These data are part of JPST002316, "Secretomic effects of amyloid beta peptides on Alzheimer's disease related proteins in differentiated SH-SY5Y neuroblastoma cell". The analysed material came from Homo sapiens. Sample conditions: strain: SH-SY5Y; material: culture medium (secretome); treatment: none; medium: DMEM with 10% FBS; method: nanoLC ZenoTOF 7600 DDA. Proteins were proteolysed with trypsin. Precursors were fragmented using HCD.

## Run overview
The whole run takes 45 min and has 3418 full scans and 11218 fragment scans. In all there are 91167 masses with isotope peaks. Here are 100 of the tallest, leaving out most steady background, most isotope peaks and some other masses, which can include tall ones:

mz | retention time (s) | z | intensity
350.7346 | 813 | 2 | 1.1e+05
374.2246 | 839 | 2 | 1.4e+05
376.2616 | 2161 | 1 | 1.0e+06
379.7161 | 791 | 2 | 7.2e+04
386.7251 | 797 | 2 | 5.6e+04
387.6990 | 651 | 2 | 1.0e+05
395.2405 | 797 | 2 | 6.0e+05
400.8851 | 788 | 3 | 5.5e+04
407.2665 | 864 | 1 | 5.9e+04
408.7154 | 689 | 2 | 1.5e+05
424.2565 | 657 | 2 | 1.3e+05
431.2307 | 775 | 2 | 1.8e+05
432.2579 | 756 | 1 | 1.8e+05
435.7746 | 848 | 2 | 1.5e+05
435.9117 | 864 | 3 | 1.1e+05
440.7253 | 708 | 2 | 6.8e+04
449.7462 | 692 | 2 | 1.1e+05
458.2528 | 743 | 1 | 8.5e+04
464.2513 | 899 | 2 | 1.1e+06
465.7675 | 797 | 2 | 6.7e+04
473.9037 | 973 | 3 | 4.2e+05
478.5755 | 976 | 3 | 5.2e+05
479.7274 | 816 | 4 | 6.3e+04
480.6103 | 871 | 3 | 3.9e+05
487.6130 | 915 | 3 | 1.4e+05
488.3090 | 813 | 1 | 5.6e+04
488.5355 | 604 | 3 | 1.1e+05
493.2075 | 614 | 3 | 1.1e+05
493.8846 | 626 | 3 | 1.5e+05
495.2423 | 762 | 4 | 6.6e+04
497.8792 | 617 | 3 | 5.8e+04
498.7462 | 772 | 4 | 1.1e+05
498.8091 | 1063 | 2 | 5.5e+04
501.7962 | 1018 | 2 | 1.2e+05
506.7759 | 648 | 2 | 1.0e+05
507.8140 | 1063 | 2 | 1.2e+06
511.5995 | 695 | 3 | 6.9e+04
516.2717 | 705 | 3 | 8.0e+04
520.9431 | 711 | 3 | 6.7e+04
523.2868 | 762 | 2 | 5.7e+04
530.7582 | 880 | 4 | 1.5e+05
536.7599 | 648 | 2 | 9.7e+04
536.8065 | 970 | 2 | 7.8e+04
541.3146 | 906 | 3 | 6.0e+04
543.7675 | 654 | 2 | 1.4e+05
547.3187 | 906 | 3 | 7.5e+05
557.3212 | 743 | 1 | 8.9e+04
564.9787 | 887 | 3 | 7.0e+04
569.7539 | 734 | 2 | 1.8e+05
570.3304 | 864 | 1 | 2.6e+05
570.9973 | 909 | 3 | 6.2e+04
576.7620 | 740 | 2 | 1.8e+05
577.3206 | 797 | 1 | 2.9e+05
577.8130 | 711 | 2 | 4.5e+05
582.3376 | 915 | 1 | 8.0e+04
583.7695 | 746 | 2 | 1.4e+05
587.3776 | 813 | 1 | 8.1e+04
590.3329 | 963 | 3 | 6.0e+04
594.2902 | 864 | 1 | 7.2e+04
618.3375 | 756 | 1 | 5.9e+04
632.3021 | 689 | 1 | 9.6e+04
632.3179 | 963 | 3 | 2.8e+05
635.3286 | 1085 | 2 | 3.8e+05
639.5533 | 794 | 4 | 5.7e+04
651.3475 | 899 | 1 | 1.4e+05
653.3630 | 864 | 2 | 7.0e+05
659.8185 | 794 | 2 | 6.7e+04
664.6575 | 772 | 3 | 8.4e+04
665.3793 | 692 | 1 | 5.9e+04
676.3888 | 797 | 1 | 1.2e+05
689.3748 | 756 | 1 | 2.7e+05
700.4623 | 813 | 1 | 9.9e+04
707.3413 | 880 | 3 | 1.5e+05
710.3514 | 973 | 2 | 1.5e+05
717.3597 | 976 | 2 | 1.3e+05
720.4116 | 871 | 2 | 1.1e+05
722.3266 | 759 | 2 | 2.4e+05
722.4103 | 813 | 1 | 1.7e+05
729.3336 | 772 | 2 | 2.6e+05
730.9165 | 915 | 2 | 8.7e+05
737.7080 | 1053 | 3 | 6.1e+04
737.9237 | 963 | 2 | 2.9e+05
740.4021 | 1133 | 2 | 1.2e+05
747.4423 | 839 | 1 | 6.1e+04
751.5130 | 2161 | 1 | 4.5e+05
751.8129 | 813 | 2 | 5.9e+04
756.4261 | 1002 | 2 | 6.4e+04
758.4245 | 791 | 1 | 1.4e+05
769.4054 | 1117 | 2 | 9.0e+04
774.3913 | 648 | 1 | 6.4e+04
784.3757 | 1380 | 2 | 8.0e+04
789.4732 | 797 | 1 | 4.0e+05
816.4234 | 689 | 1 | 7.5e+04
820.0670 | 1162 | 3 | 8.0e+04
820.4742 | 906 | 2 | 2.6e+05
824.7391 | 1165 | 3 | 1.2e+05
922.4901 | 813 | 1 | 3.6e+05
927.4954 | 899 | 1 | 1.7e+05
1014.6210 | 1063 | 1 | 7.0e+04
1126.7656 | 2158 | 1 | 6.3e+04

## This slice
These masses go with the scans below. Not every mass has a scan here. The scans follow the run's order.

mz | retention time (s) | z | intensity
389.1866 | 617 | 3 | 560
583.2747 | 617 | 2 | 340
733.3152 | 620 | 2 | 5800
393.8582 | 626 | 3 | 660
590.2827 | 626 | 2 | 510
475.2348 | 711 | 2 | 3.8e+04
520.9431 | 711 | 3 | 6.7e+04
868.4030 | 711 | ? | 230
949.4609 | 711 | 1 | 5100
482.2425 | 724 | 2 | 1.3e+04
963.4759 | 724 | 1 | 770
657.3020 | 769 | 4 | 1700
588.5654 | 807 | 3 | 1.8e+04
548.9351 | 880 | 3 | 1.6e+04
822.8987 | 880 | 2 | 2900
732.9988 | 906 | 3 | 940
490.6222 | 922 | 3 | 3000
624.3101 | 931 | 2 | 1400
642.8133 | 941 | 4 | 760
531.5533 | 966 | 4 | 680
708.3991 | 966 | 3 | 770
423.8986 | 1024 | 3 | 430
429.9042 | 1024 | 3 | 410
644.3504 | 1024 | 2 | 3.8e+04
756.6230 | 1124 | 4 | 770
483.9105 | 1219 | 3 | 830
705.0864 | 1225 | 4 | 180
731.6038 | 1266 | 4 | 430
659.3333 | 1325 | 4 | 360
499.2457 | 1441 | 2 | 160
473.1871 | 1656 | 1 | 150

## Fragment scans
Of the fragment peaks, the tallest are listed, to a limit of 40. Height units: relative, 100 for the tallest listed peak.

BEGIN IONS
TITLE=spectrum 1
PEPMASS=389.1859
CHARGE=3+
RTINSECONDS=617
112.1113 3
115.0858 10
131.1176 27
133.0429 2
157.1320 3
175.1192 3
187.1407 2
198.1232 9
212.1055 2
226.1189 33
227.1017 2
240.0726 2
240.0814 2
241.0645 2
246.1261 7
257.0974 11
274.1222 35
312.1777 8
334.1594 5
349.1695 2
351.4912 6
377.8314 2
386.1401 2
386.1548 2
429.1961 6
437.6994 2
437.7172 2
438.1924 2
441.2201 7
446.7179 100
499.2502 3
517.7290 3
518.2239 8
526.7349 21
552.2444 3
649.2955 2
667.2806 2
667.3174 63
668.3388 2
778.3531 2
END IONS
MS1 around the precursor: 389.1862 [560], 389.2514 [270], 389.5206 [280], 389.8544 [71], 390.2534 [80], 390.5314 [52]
Best candidate: IC[+57.0215]PQPEEHR
Reliability: 0.99
Peak labels: 175.1192 = y1, 312.1777 = y2, 441.2201 = y3, 667.3174 = y5, 334.1594 = y5(2+), 446.7179 = y7(2+), 526.7349 = y8(2+), 351.4912 = y8(3+), 274.1222 = b2, 212.1055 = y3-18(2+), 778.3531 = y6-17, 437.7172 = y7-18(2+), 517.7290 = y8-18(2+), 518.2239 = y8-17(2+), 246.1261 = a2, 198.1232 = internal PQ-28, 226.1189 = internal PQ, 227.1017 = internal PE, 133.0429 = C(cam) immonium

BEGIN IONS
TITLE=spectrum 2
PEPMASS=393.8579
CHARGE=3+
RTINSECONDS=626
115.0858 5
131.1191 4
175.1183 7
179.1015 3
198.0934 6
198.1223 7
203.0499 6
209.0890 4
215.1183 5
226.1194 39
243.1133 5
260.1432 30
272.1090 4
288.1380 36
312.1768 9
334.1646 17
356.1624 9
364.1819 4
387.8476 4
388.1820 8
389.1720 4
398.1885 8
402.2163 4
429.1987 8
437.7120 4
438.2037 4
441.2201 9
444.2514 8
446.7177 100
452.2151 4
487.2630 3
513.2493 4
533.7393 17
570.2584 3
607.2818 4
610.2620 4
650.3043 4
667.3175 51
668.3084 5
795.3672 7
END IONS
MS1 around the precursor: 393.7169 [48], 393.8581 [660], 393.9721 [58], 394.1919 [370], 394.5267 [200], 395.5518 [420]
Compared with scan 1, this peptide measures about 14.02 Da heavier. The peaks in common include that scan's y1, y2, y3, y5, y5(2+) and y7(2+). Shifted by that mass, divided by the ion's charge: scan 1's b2 to 288.1380, y8(2+) to 533.7393, y8(3+) to 356.1624.
Best candidate: IC[+71.0371]PQPEEHR
Reliability: 0.90
Peak labels: 175.1183 = y1, 312.1768 = y2, 441.2201 = y3, 570.2584 = y4, 667.3175 = y5, 334.1646 = y5(2+), 795.3672 = y6, 398.1885 = y6(2+), 446.7177 = y7(2+), 533.7393 = y8(2+), 356.1624 = y8(3+), 288.1380 = b2, 513.2493 = b4, 437.7120 = y7-18(2+), 438.2037 = y7-17(2+), 260.1432 = a2, 387.8476 = precursor-18(3+), 388.1820 = precursor-17(3+), 198.1223 = internal PQ-28, 226.1194 = internal PQ, 452.2151 = internal PQPE

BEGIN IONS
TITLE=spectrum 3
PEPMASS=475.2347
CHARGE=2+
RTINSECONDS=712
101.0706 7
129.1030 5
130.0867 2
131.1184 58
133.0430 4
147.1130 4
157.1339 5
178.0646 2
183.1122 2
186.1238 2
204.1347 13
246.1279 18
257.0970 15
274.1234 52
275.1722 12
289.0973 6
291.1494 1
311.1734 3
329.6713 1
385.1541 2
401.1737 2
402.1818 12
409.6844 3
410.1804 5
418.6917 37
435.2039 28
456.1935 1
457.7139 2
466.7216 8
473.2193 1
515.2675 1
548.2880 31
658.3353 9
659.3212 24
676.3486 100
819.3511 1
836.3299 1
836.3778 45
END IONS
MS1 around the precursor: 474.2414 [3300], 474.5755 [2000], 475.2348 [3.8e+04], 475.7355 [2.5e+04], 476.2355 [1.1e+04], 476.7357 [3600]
Best candidate: LC[+57.0215]QLC[+57.0215]AGK
Reliability: 0.99
Peak labels: 147.1130 = y1, 204.1347 = y2, 275.1722 = y3, 435.2039 = y4, 548.2880 = y5, 676.3486 = y6, 836.3778 = y7, 418.6917 = y7(2+), 274.1234 = b2, 402.1818 = b3, 515.2675 = b4, 129.1030 = y1-18, 130.0867 = y1-17, 186.1238 = y2-18, 659.3212 = y6-17, 819.3511 = y7-17, 410.1804 = y7-17(2+), 385.1541 = b3-17, 246.1279 = a2, 466.7216 = precursor-17(2+), 289.0973 = internal C[+57.0215]Q, 473.2193 = internal QLC[+57.0215]A, 101.0706 = Q immonium, 133.0430 = C(cam) immonium

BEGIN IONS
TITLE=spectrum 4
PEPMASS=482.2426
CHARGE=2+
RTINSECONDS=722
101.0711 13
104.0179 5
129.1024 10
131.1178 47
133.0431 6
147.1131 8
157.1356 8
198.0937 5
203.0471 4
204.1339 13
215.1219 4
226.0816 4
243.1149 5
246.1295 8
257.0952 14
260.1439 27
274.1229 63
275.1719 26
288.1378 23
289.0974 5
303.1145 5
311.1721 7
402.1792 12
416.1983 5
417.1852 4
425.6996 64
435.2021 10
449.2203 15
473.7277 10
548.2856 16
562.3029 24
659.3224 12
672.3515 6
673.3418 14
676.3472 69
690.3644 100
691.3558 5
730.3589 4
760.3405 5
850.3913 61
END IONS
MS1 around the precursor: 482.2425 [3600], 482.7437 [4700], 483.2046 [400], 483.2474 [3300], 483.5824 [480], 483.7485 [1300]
Compared with scan 3, this peptide measures about 14.02 Da heavier. Shared peaks include scan 3's b2, b3, y1, y2 and y3. Moved by the same mass, divided by the ion's charge: scan 3's y4 to 449.2203, y5 to 562.3029, y6 to 690.3644, y7 to 850.3913, y7(2+) to 425.6996.
Best candidate: LC[+57.0215]QLC[+71.0371]AGK
Reliability: 0.90
Peak labels: 147.1131 = y1, 204.1339 = y2, 275.1719 = y3, 449.2203 = y4, 562.3029 = y5, 690.3644 = y6, 850.3913 = y7, 425.6996 = y7(2+), 274.1229 = b2, 402.1792 = b3, 129.1024 = y1-18, 673.3418 = y6-17, 417.1852 = y7-17(2+), 246.1295 = a2, 473.7277 = precursor-17(2+), 260.1439 = internal LC[+71.0371]-28, 288.1378 = internal LC[+71.0371], 289.0974 = internal C[+57.0215]Q, 303.1145 = internal C[+71.0371]AG, 416.1983 = internal QLC[+71.0371], 101.0711 = Q immonium, 133.0431 = C(cam) immonium

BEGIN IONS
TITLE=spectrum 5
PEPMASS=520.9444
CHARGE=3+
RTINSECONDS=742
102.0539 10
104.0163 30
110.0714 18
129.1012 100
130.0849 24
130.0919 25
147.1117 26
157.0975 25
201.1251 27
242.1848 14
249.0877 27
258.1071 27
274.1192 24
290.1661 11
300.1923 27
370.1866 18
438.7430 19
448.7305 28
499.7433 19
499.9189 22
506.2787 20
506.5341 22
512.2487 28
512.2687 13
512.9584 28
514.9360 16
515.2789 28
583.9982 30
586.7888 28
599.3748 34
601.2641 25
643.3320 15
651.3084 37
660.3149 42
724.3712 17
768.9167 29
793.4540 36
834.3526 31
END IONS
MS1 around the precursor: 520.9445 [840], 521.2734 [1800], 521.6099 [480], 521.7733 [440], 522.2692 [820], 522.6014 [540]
Best candidate: LKE[+14.0157]C[+57.0215]C[+57.0215]EKPLLEK
Reliability: 0.40
Could also be: LKEC[+57.0215]C[+57.0215]E[+14.0157]KPLLEK, 0.40; LKEC[+57.0215]C[+57.0215]EK[+14.0157]PLLEK, 0.10
The site of the modification is ambiguous.
Peak labels for the leading candidate: 147.1117 = y1, 599.3748 = y5, 300.1923 = y5(2+), 660.3149 = y10(2+), 724.3712 = y11(2+), 242.1848 = b2, 834.3526 = b6, 586.7888 = b9(2+), 643.3320 = b10(2+), 129.1012 = y1-18, 130.0849 = y1-17, 651.3084 = y10-18(2+), 514.9360 = precursor-18(3+), 102.0539 = E immonium

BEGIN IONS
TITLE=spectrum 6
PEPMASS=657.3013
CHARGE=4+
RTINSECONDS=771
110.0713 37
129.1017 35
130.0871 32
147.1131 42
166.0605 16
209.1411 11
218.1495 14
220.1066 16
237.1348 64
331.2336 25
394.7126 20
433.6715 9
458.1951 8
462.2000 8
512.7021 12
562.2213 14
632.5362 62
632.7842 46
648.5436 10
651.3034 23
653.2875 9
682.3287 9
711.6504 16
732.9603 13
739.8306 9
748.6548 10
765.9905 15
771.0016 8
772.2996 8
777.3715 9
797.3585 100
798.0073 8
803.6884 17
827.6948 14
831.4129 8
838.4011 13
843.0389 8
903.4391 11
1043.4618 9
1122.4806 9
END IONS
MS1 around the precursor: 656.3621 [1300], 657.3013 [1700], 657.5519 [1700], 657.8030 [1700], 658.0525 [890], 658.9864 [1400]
Best candidate: no confident match

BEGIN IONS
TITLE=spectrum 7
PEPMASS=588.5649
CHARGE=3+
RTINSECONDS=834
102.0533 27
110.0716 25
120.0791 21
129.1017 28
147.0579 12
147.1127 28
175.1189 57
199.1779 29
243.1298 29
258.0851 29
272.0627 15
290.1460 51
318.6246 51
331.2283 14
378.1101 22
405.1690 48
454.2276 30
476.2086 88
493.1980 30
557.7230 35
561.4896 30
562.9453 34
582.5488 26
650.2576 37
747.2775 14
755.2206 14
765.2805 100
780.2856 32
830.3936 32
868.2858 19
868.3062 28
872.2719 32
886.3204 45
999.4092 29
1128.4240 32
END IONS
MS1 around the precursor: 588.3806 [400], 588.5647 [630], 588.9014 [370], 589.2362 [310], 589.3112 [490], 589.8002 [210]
Best candidate: EC[+57.0215]C[+57.0215]HGD[+14.0157]LLEC[+57.0215]ADDR
Reliability: 0.45
Could also be: E[+14.0157]C[+57.0215]C[+57.0215]HGDLLEC[+57.0215]ADDR, 0.45
The site of the modification is ambiguous.
Peak labels for the leading candidate: 175.1189 = y1, 290.1460 = y2, 405.1690 = y3, 476.2086 = y4, 318.6246 = y5(2+), 765.2805 = y6, 886.3204 = b7, 999.4092 = b8, 747.2775 = y6-18, 755.2206 = b6-18, 378.1101 = b6-18(2+), 868.3062 = b7-18, 102.0533 = a1, 110.0716 = H immonium

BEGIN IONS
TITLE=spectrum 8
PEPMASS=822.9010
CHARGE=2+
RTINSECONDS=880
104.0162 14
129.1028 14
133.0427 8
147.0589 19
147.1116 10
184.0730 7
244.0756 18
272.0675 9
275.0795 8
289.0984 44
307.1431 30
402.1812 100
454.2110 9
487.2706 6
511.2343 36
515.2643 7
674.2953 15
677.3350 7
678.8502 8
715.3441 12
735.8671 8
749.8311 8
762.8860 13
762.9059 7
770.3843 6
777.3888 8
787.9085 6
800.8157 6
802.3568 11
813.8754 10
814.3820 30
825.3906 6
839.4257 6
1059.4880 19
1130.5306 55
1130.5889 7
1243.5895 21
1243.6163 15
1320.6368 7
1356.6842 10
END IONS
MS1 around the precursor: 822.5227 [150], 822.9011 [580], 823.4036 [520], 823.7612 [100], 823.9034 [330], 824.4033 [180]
Best candidate: C[+71.0371]NLLAEKQYGFC[+57.0215]K
Reliability: 0.90
Peak labels: 147.1116 = y1, 307.1431 = y2, 454.2110 = y3, 511.2343 = y4, 674.2953 = y5, 802.3568 = y6, 1059.4880 = y8, 1130.5306 = y9, 1243.6163 = y10, 1356.6842 = y11, 678.8502 = y11(2+), 735.8671 = y12(2+), 289.0984 = b2, 402.1812 = b3, 515.2643 = b4, 715.3441 = b6, 749.8311 = b12(2+), 129.1028 = y1-18, 272.0675 = b2-17, 1320.6368 = b11-18, 147.0589 = a1, 487.2706 = a4, 814.3820 = precursor-17(2+), 133.0427 = C(cam) immonium

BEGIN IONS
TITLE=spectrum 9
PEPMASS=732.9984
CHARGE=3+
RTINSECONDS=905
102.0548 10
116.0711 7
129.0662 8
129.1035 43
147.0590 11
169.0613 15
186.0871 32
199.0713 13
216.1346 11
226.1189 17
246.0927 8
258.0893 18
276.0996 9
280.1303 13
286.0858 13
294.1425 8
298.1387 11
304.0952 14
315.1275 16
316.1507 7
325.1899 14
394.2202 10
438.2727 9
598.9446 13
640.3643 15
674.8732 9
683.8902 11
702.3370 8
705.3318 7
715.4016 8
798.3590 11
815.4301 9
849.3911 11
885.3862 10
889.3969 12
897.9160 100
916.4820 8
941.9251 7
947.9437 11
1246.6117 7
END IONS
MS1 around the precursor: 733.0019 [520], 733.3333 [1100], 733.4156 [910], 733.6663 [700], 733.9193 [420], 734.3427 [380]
Best candidate: GQELC[+71.0371]ADYSENTFTEYKK
Reliability: 0.75
Peak labels: 438.2727 = y3, 815.4301 = y6, 916.4820 = y7, 1246.6117 = y10, 705.3318 = y11(2+), 798.3590 = y13(2+), 885.3862 = y14(2+), 941.9251 = y15(2+), 186.0871 = b2, 315.1275 = b3, 129.1035 = y1-18, 169.0613 = b2-17, 102.0548 = E immonium

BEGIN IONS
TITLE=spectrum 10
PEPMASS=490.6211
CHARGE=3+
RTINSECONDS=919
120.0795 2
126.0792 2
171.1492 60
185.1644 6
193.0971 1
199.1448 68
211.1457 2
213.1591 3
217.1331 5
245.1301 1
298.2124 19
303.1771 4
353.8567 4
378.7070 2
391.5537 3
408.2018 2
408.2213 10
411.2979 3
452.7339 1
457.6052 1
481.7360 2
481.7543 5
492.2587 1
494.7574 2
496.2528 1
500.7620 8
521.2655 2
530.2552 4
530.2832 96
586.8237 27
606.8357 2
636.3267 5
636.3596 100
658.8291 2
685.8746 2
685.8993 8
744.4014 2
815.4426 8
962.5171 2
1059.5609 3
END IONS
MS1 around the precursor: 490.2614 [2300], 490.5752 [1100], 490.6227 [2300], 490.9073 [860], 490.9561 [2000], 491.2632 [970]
Best candidate: not identified

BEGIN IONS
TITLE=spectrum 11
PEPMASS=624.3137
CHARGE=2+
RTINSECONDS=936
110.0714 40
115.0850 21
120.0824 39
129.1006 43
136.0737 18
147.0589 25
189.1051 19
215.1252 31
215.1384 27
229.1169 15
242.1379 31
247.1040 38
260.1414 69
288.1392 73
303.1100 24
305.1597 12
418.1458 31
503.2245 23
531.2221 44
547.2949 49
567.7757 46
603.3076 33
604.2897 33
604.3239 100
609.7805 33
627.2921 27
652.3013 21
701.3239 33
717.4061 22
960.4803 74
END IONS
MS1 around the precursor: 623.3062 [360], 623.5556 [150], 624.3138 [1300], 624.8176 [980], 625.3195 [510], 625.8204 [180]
Best candidate: LC[+71.0371]QDLGPGAFR
Reliability: 0.90
Peak labels: 547.2949 = y5, 604.3239 = y6, 717.4061 = y7, 960.4803 = y9, 567.7757 = y10(2+), 288.1392 = b2, 531.2221 = b4, 701.3239 = b6, 305.1597 = y2-17, 627.2921 = b5-17, 260.1414 = a2, 503.2245 = a4, 229.1169 = internal DL, 303.1100 = internal C[+71.0371]Q, 120.0824 = F immonium

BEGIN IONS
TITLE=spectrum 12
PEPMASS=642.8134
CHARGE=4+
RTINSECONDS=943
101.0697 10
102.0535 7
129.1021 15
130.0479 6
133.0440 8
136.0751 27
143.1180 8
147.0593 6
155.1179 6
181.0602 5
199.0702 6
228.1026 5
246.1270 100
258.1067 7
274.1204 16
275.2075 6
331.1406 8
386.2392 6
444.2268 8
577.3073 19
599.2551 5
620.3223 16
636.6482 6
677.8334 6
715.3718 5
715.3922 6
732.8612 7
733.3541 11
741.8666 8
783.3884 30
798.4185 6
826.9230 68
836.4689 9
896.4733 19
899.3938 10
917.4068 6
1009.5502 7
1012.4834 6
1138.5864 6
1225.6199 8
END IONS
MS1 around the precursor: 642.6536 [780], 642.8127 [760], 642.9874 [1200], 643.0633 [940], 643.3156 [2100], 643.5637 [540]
Best candidate: no peptide assigned

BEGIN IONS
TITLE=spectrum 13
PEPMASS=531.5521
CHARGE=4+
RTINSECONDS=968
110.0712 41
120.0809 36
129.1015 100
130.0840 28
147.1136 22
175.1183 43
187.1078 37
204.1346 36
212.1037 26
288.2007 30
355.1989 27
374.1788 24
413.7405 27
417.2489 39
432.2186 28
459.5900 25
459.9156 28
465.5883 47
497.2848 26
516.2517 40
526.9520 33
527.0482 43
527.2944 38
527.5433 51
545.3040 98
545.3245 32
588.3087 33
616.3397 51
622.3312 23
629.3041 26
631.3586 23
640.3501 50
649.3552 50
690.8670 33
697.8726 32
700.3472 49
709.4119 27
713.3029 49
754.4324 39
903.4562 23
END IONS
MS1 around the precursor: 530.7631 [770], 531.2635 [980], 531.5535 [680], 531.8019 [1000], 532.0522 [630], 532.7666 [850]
Best candidate: QKVQELQDKLSPLAQELR
Reliability: 0.90
Peak labels: 175.1183 = y1, 288.2007 = y2, 417.2489 = y3, 545.3040 = y4, 616.3397 = y5, 413.7405 = y7(2+), 649.3552 = b11(2+), 697.8726 = b12(2+), 465.5883 = b12(3+), 754.4324 = b13(2+), 690.8670 = y12-17(2+), 120.0809 = b2-18(2+), 355.1989 = b6-17(2+), 640.3501 = b11-18(2+), 527.0482 = precursor-18(4+), 527.2944 = precursor-17(4+), 527.5433 = precursor-17(4+) isotope

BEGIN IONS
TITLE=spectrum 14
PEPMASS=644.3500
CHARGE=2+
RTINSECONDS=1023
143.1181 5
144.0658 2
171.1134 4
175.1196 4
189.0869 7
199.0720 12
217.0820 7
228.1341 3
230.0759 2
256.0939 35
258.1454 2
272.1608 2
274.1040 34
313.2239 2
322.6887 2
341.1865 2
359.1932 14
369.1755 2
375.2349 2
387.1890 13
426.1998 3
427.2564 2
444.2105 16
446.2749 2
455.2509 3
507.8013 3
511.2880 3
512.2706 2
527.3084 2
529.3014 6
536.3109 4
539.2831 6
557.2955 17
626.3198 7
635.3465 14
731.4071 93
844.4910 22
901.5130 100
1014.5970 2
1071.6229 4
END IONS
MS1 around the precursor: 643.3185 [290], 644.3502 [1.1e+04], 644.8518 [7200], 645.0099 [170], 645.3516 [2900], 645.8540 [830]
Best candidate: DTGLGLSPTASLR
Reliability: 0.99
Peak labels: 175.1196 = y1, 375.2349 = y3, 446.2749 = y4, 322.6887 = y6(2+), 731.4071 = y7, 844.4910 = y8, 901.5130 = y9, 1014.5970 = y10, 507.8013 = y10(2+), 1071.6229 = y11, 536.3109 = y11(2+), 217.0820 = b2, 274.1040 = b3, 387.1890 = b4, 444.2105 = b5, 557.2955 = b6, 527.3084 = y11-18(2+), 199.0720 = b2-18, 256.0939 = b3-18, 369.1755 = b4-18, 426.1998 = b5-18, 539.2831 = b6-18, 626.3198 = b7-18, 189.0869 = a2, 359.1932 = a4, 529.3014 = a6, 635.3465 = precursor-18(2+), 143.1181 = internal GL-28, 171.1134 = internal GL, 228.1341 = internal GLG, 258.1454 = internal GLS, 272.1608 = internal TGL

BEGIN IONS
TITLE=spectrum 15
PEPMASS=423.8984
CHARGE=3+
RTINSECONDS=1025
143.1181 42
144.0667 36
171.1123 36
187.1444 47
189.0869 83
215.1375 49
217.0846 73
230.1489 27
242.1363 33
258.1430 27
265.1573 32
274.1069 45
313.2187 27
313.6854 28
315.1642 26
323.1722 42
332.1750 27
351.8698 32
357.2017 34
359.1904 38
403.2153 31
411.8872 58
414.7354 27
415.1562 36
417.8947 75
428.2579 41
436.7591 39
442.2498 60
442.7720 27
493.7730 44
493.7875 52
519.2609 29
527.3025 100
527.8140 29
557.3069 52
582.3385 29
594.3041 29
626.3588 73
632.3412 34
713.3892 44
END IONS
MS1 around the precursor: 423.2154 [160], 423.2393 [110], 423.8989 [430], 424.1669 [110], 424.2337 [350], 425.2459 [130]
Against scan 14, the neutral mass is about 18.01 Da lighter. Shared peaks include scan 14's b2 and b3. Moved by the same mass, divided by the ion's charge: that scan's y4 to 428.2579, y6(2+) to 313.6854, y7 to 713.3892, y11(2+) to 527.3025.
Best candidate: DTGLGLSPTAS[-18.0106]LR
Reliability: 0.80
Could also be: DTGLGLSPT[-18.0106]ASLR, 0.05
The site of the modification is ambiguous.
Peak labels for the leading candidate: 428.2579 = y4, 265.1573 = y5(2+), 626.3588 = y6, 313.6854 = y6(2+), 713.3892 = y7, 357.2017 = y7(2+), 442.2498 = y9(2+), 527.3025 = y11(2+), 351.8698 = y11(3+), 217.0846 = b2, 274.1069 = b3, 189.0869 = a2, 417.8947 = precursor-18(3+), 143.1181 = internal GL-28, 171.1123 = internal GL, 258.1430 = internal GLS

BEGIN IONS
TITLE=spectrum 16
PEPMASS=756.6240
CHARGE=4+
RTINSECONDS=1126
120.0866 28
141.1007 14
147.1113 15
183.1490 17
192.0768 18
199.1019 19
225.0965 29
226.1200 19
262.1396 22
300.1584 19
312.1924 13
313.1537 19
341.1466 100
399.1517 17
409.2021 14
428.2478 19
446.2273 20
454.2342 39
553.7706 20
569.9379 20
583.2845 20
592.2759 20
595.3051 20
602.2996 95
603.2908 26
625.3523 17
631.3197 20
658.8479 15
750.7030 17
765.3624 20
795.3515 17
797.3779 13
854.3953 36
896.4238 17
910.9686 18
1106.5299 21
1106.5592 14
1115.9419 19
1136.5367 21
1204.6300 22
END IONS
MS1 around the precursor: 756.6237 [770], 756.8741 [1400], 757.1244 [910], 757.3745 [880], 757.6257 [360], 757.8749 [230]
Best candidate: SHC[+71.0371]IAEVEKDAIPENLPPLTADFAEDK
Reliability: 0.35
Peak labels: 147.1113 = y1, 262.1396 = y2, 795.3515 = y7, 1106.5299 = y10, 553.7706 = y10(2+), 602.2996 = y11(2+), 658.8479 = y12(2+), 225.0965 = b2, 399.1517 = b3, 592.2759 = b10(2+), 797.3779 = b14(2+), 854.3953 = b15(2+), 569.9379 = b15(3+), 1106.5592 = b20-17(2+), 312.1924 = internal PLT, 341.1466 = internal PEN, 428.2478 = internal KDAI, 595.3051 = internal PPLTAD

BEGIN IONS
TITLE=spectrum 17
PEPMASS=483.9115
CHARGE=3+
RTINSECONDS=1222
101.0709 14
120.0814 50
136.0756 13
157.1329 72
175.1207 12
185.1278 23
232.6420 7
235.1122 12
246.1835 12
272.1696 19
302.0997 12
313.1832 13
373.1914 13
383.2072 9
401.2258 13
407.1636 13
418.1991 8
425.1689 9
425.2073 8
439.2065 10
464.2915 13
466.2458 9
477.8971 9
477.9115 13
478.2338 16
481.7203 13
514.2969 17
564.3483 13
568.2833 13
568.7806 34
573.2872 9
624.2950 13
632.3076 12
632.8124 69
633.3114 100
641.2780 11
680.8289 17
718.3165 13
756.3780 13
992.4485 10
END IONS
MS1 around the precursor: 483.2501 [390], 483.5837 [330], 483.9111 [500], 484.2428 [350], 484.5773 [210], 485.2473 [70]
Best candidate: unknown

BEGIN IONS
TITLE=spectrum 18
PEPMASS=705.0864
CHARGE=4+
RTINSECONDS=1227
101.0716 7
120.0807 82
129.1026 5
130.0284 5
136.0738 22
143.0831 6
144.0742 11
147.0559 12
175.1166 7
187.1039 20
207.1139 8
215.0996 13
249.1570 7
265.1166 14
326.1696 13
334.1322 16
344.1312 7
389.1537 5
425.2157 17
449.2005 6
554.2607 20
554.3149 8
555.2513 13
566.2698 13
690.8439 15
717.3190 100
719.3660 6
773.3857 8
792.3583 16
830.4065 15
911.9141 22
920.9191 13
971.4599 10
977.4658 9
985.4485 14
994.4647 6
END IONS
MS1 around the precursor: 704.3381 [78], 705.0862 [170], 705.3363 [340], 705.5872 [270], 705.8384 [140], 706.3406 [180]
Best candidate: DVC[+71.0371]KNYQEAKDAFLGSFLYEYSR
Reliability: 0.35
Peak labels: 175.1166 = y1, 425.2157 = y3, 554.2607 = y4, 717.3190 = y5, 830.4065 = y6, 977.4658 = y7, 215.0996 = b2, 389.1537 = b3, 792.3583 = b13(2+), 566.2698 = b14(3+), 920.9191 = b16(2+), 994.4647 = b17(2+), 911.9141 = b16-18(2+), 985.4485 = b17-18(2+), 101.0716 = Q immonium, 120.0807 = F immonium, 136.0738 = Y immonium

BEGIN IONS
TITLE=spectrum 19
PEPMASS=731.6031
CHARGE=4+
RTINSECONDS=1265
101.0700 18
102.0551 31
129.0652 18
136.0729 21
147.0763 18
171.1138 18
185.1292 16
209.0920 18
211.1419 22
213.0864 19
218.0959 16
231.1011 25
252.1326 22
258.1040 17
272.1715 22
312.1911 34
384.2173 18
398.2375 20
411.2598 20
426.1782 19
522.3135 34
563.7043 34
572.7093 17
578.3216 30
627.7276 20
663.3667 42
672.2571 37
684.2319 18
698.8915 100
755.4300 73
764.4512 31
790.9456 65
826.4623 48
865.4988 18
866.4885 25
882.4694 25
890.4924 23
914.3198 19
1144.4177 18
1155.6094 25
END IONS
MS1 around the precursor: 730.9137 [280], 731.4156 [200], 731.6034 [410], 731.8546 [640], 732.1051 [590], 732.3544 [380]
Best candidate: EPAC[+57.0215]D[+14.0157]DPDTEQAALAAVDYINKHLPR
Reliability: 0.15
Could also be: EPAC[+57.0215]DD[+14.0157]PDTEQAALAAVDYINKHLPR, 0.15
The site of the modification is ambiguous.
Peak labels for the leading candidate: 272.1715 = y2, 522.3135 = y4, 764.4512 = y6, 1155.6094 = y9, 578.3216 = y9(2+), 663.3667 = y11(2+), 698.8915 = y12(2+), 755.4300 = y13(2+), 790.9456 = y14(2+), 826.4623 = y15(2+), 890.4924 = y16(2+), 914.3198 = b8, 1144.4177 = b10, 209.0920 = b2-18, 684.2319 = b6-18, 102.0551 = a1, 171.1138 = internal AV, 185.1292 = internal AL, 211.1419 = internal LP, 213.0864 = internal DP, 101.0700 = Q immonium, 136.0729 = Y immonium

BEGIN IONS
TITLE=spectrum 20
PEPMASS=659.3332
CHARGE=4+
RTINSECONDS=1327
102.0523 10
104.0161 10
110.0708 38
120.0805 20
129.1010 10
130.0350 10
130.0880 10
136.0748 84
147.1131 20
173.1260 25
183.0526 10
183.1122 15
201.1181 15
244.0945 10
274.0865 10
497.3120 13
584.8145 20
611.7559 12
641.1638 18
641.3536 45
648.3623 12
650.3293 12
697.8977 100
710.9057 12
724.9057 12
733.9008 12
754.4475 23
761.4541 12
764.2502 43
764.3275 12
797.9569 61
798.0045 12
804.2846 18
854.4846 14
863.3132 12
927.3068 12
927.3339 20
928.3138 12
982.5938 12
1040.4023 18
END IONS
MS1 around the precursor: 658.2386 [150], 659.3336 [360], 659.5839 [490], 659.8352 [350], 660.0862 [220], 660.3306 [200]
Best candidate: M[+15.9949]PC[+57.0215]TED[+14.0157]YLSLILNRLC[+57.0215]VLHEK
Reliability: 0.20
Could also be: M[+15.9949]PC[+57.0215]TE[+14.0157]DYLSLILNRLC[+57.0215]VLHEK, 0.20
The site of the modification is ambiguous.
Peak labels for the leading candidate: 147.1131 = y1, 584.8145 = y9(2+), 641.3536 = y10(2+), 697.8977 = y11(2+), 754.4475 = y12(2+), 797.9569 = y13(2+), 854.4846 = y14(2+), 764.2502 = b6, 927.3339 = b7, 1040.4023 = b8, 129.1010 = y1-18, 130.0880 = y1-17, 110.0708 = H immonium, 136.0748 = Y immonium

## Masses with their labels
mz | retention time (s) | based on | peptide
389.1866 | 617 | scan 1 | IC[+57.0215]PQPEEHR
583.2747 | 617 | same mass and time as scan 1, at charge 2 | IC[+57.0215]PQPEEHR
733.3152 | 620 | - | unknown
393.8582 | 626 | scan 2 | IC[+71.0371]PQPEEHR
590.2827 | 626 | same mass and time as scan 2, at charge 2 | IC[+71.0371]PQPEEHR
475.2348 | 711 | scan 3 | LC[+57.0215]QLC[+57.0215]AGK
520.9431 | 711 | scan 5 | LKE[+14.0157]C[+57.0215]C[+57.0215]EKPLLEK (site uncertain)
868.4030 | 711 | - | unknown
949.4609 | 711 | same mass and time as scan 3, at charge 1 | LC[+57.0215]QLC[+57.0215]AGK
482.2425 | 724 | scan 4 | LC[+57.0215]QLC[+71.0371]AGK
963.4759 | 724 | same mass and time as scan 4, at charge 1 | LC[+57.0215]QLC[+71.0371]AGK
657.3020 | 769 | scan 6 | unknown
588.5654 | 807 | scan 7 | EC[+57.0215]C[+57.0215]HGD[+14.0157]LLEC[+57.0215]ADDR (site uncertain)
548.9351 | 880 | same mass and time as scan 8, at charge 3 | C[+71.0371]NLLAEKQYGFC[+57.0215]K
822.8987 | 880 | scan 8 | C[+71.0371]NLLAEKQYGFC[+57.0215]K
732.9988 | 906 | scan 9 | GQELC[+71.0371]ADYSENTFTEYKK (uncertain)
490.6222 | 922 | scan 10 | unknown
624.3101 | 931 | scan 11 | LC[+71.0371]QDLGPGAFR
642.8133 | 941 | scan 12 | unknown
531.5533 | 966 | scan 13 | QKVQELQDKLSPLAQELR
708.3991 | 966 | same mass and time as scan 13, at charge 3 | QKVQELQDKLSPLAQELR
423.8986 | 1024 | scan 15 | DTGLGLSPTAS[-18.0106]LR (site uncertain)
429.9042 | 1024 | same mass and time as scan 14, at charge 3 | DTGLGLSPTASLR
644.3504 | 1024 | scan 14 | DTGLGLSPTASLR
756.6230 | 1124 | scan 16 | SHC[+71.0371]IAEVEKDAIPENLPPLTADFAEDK (only a guess)
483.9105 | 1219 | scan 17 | unknown
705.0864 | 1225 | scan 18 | DVC[+71.0371]KNYQEAKDAFLGSFLYEYSR (only a guess)
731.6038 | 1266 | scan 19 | EPAC[+57.0215]D[+14.0157]DPDTEQAALAAVDYINKHLPR (only a guess)
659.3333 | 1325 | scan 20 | M[+15.9949]PC[+57.0215]TED[+14.0157]YLSLILNRLC[+57.0215]VLHEK (only a guess)
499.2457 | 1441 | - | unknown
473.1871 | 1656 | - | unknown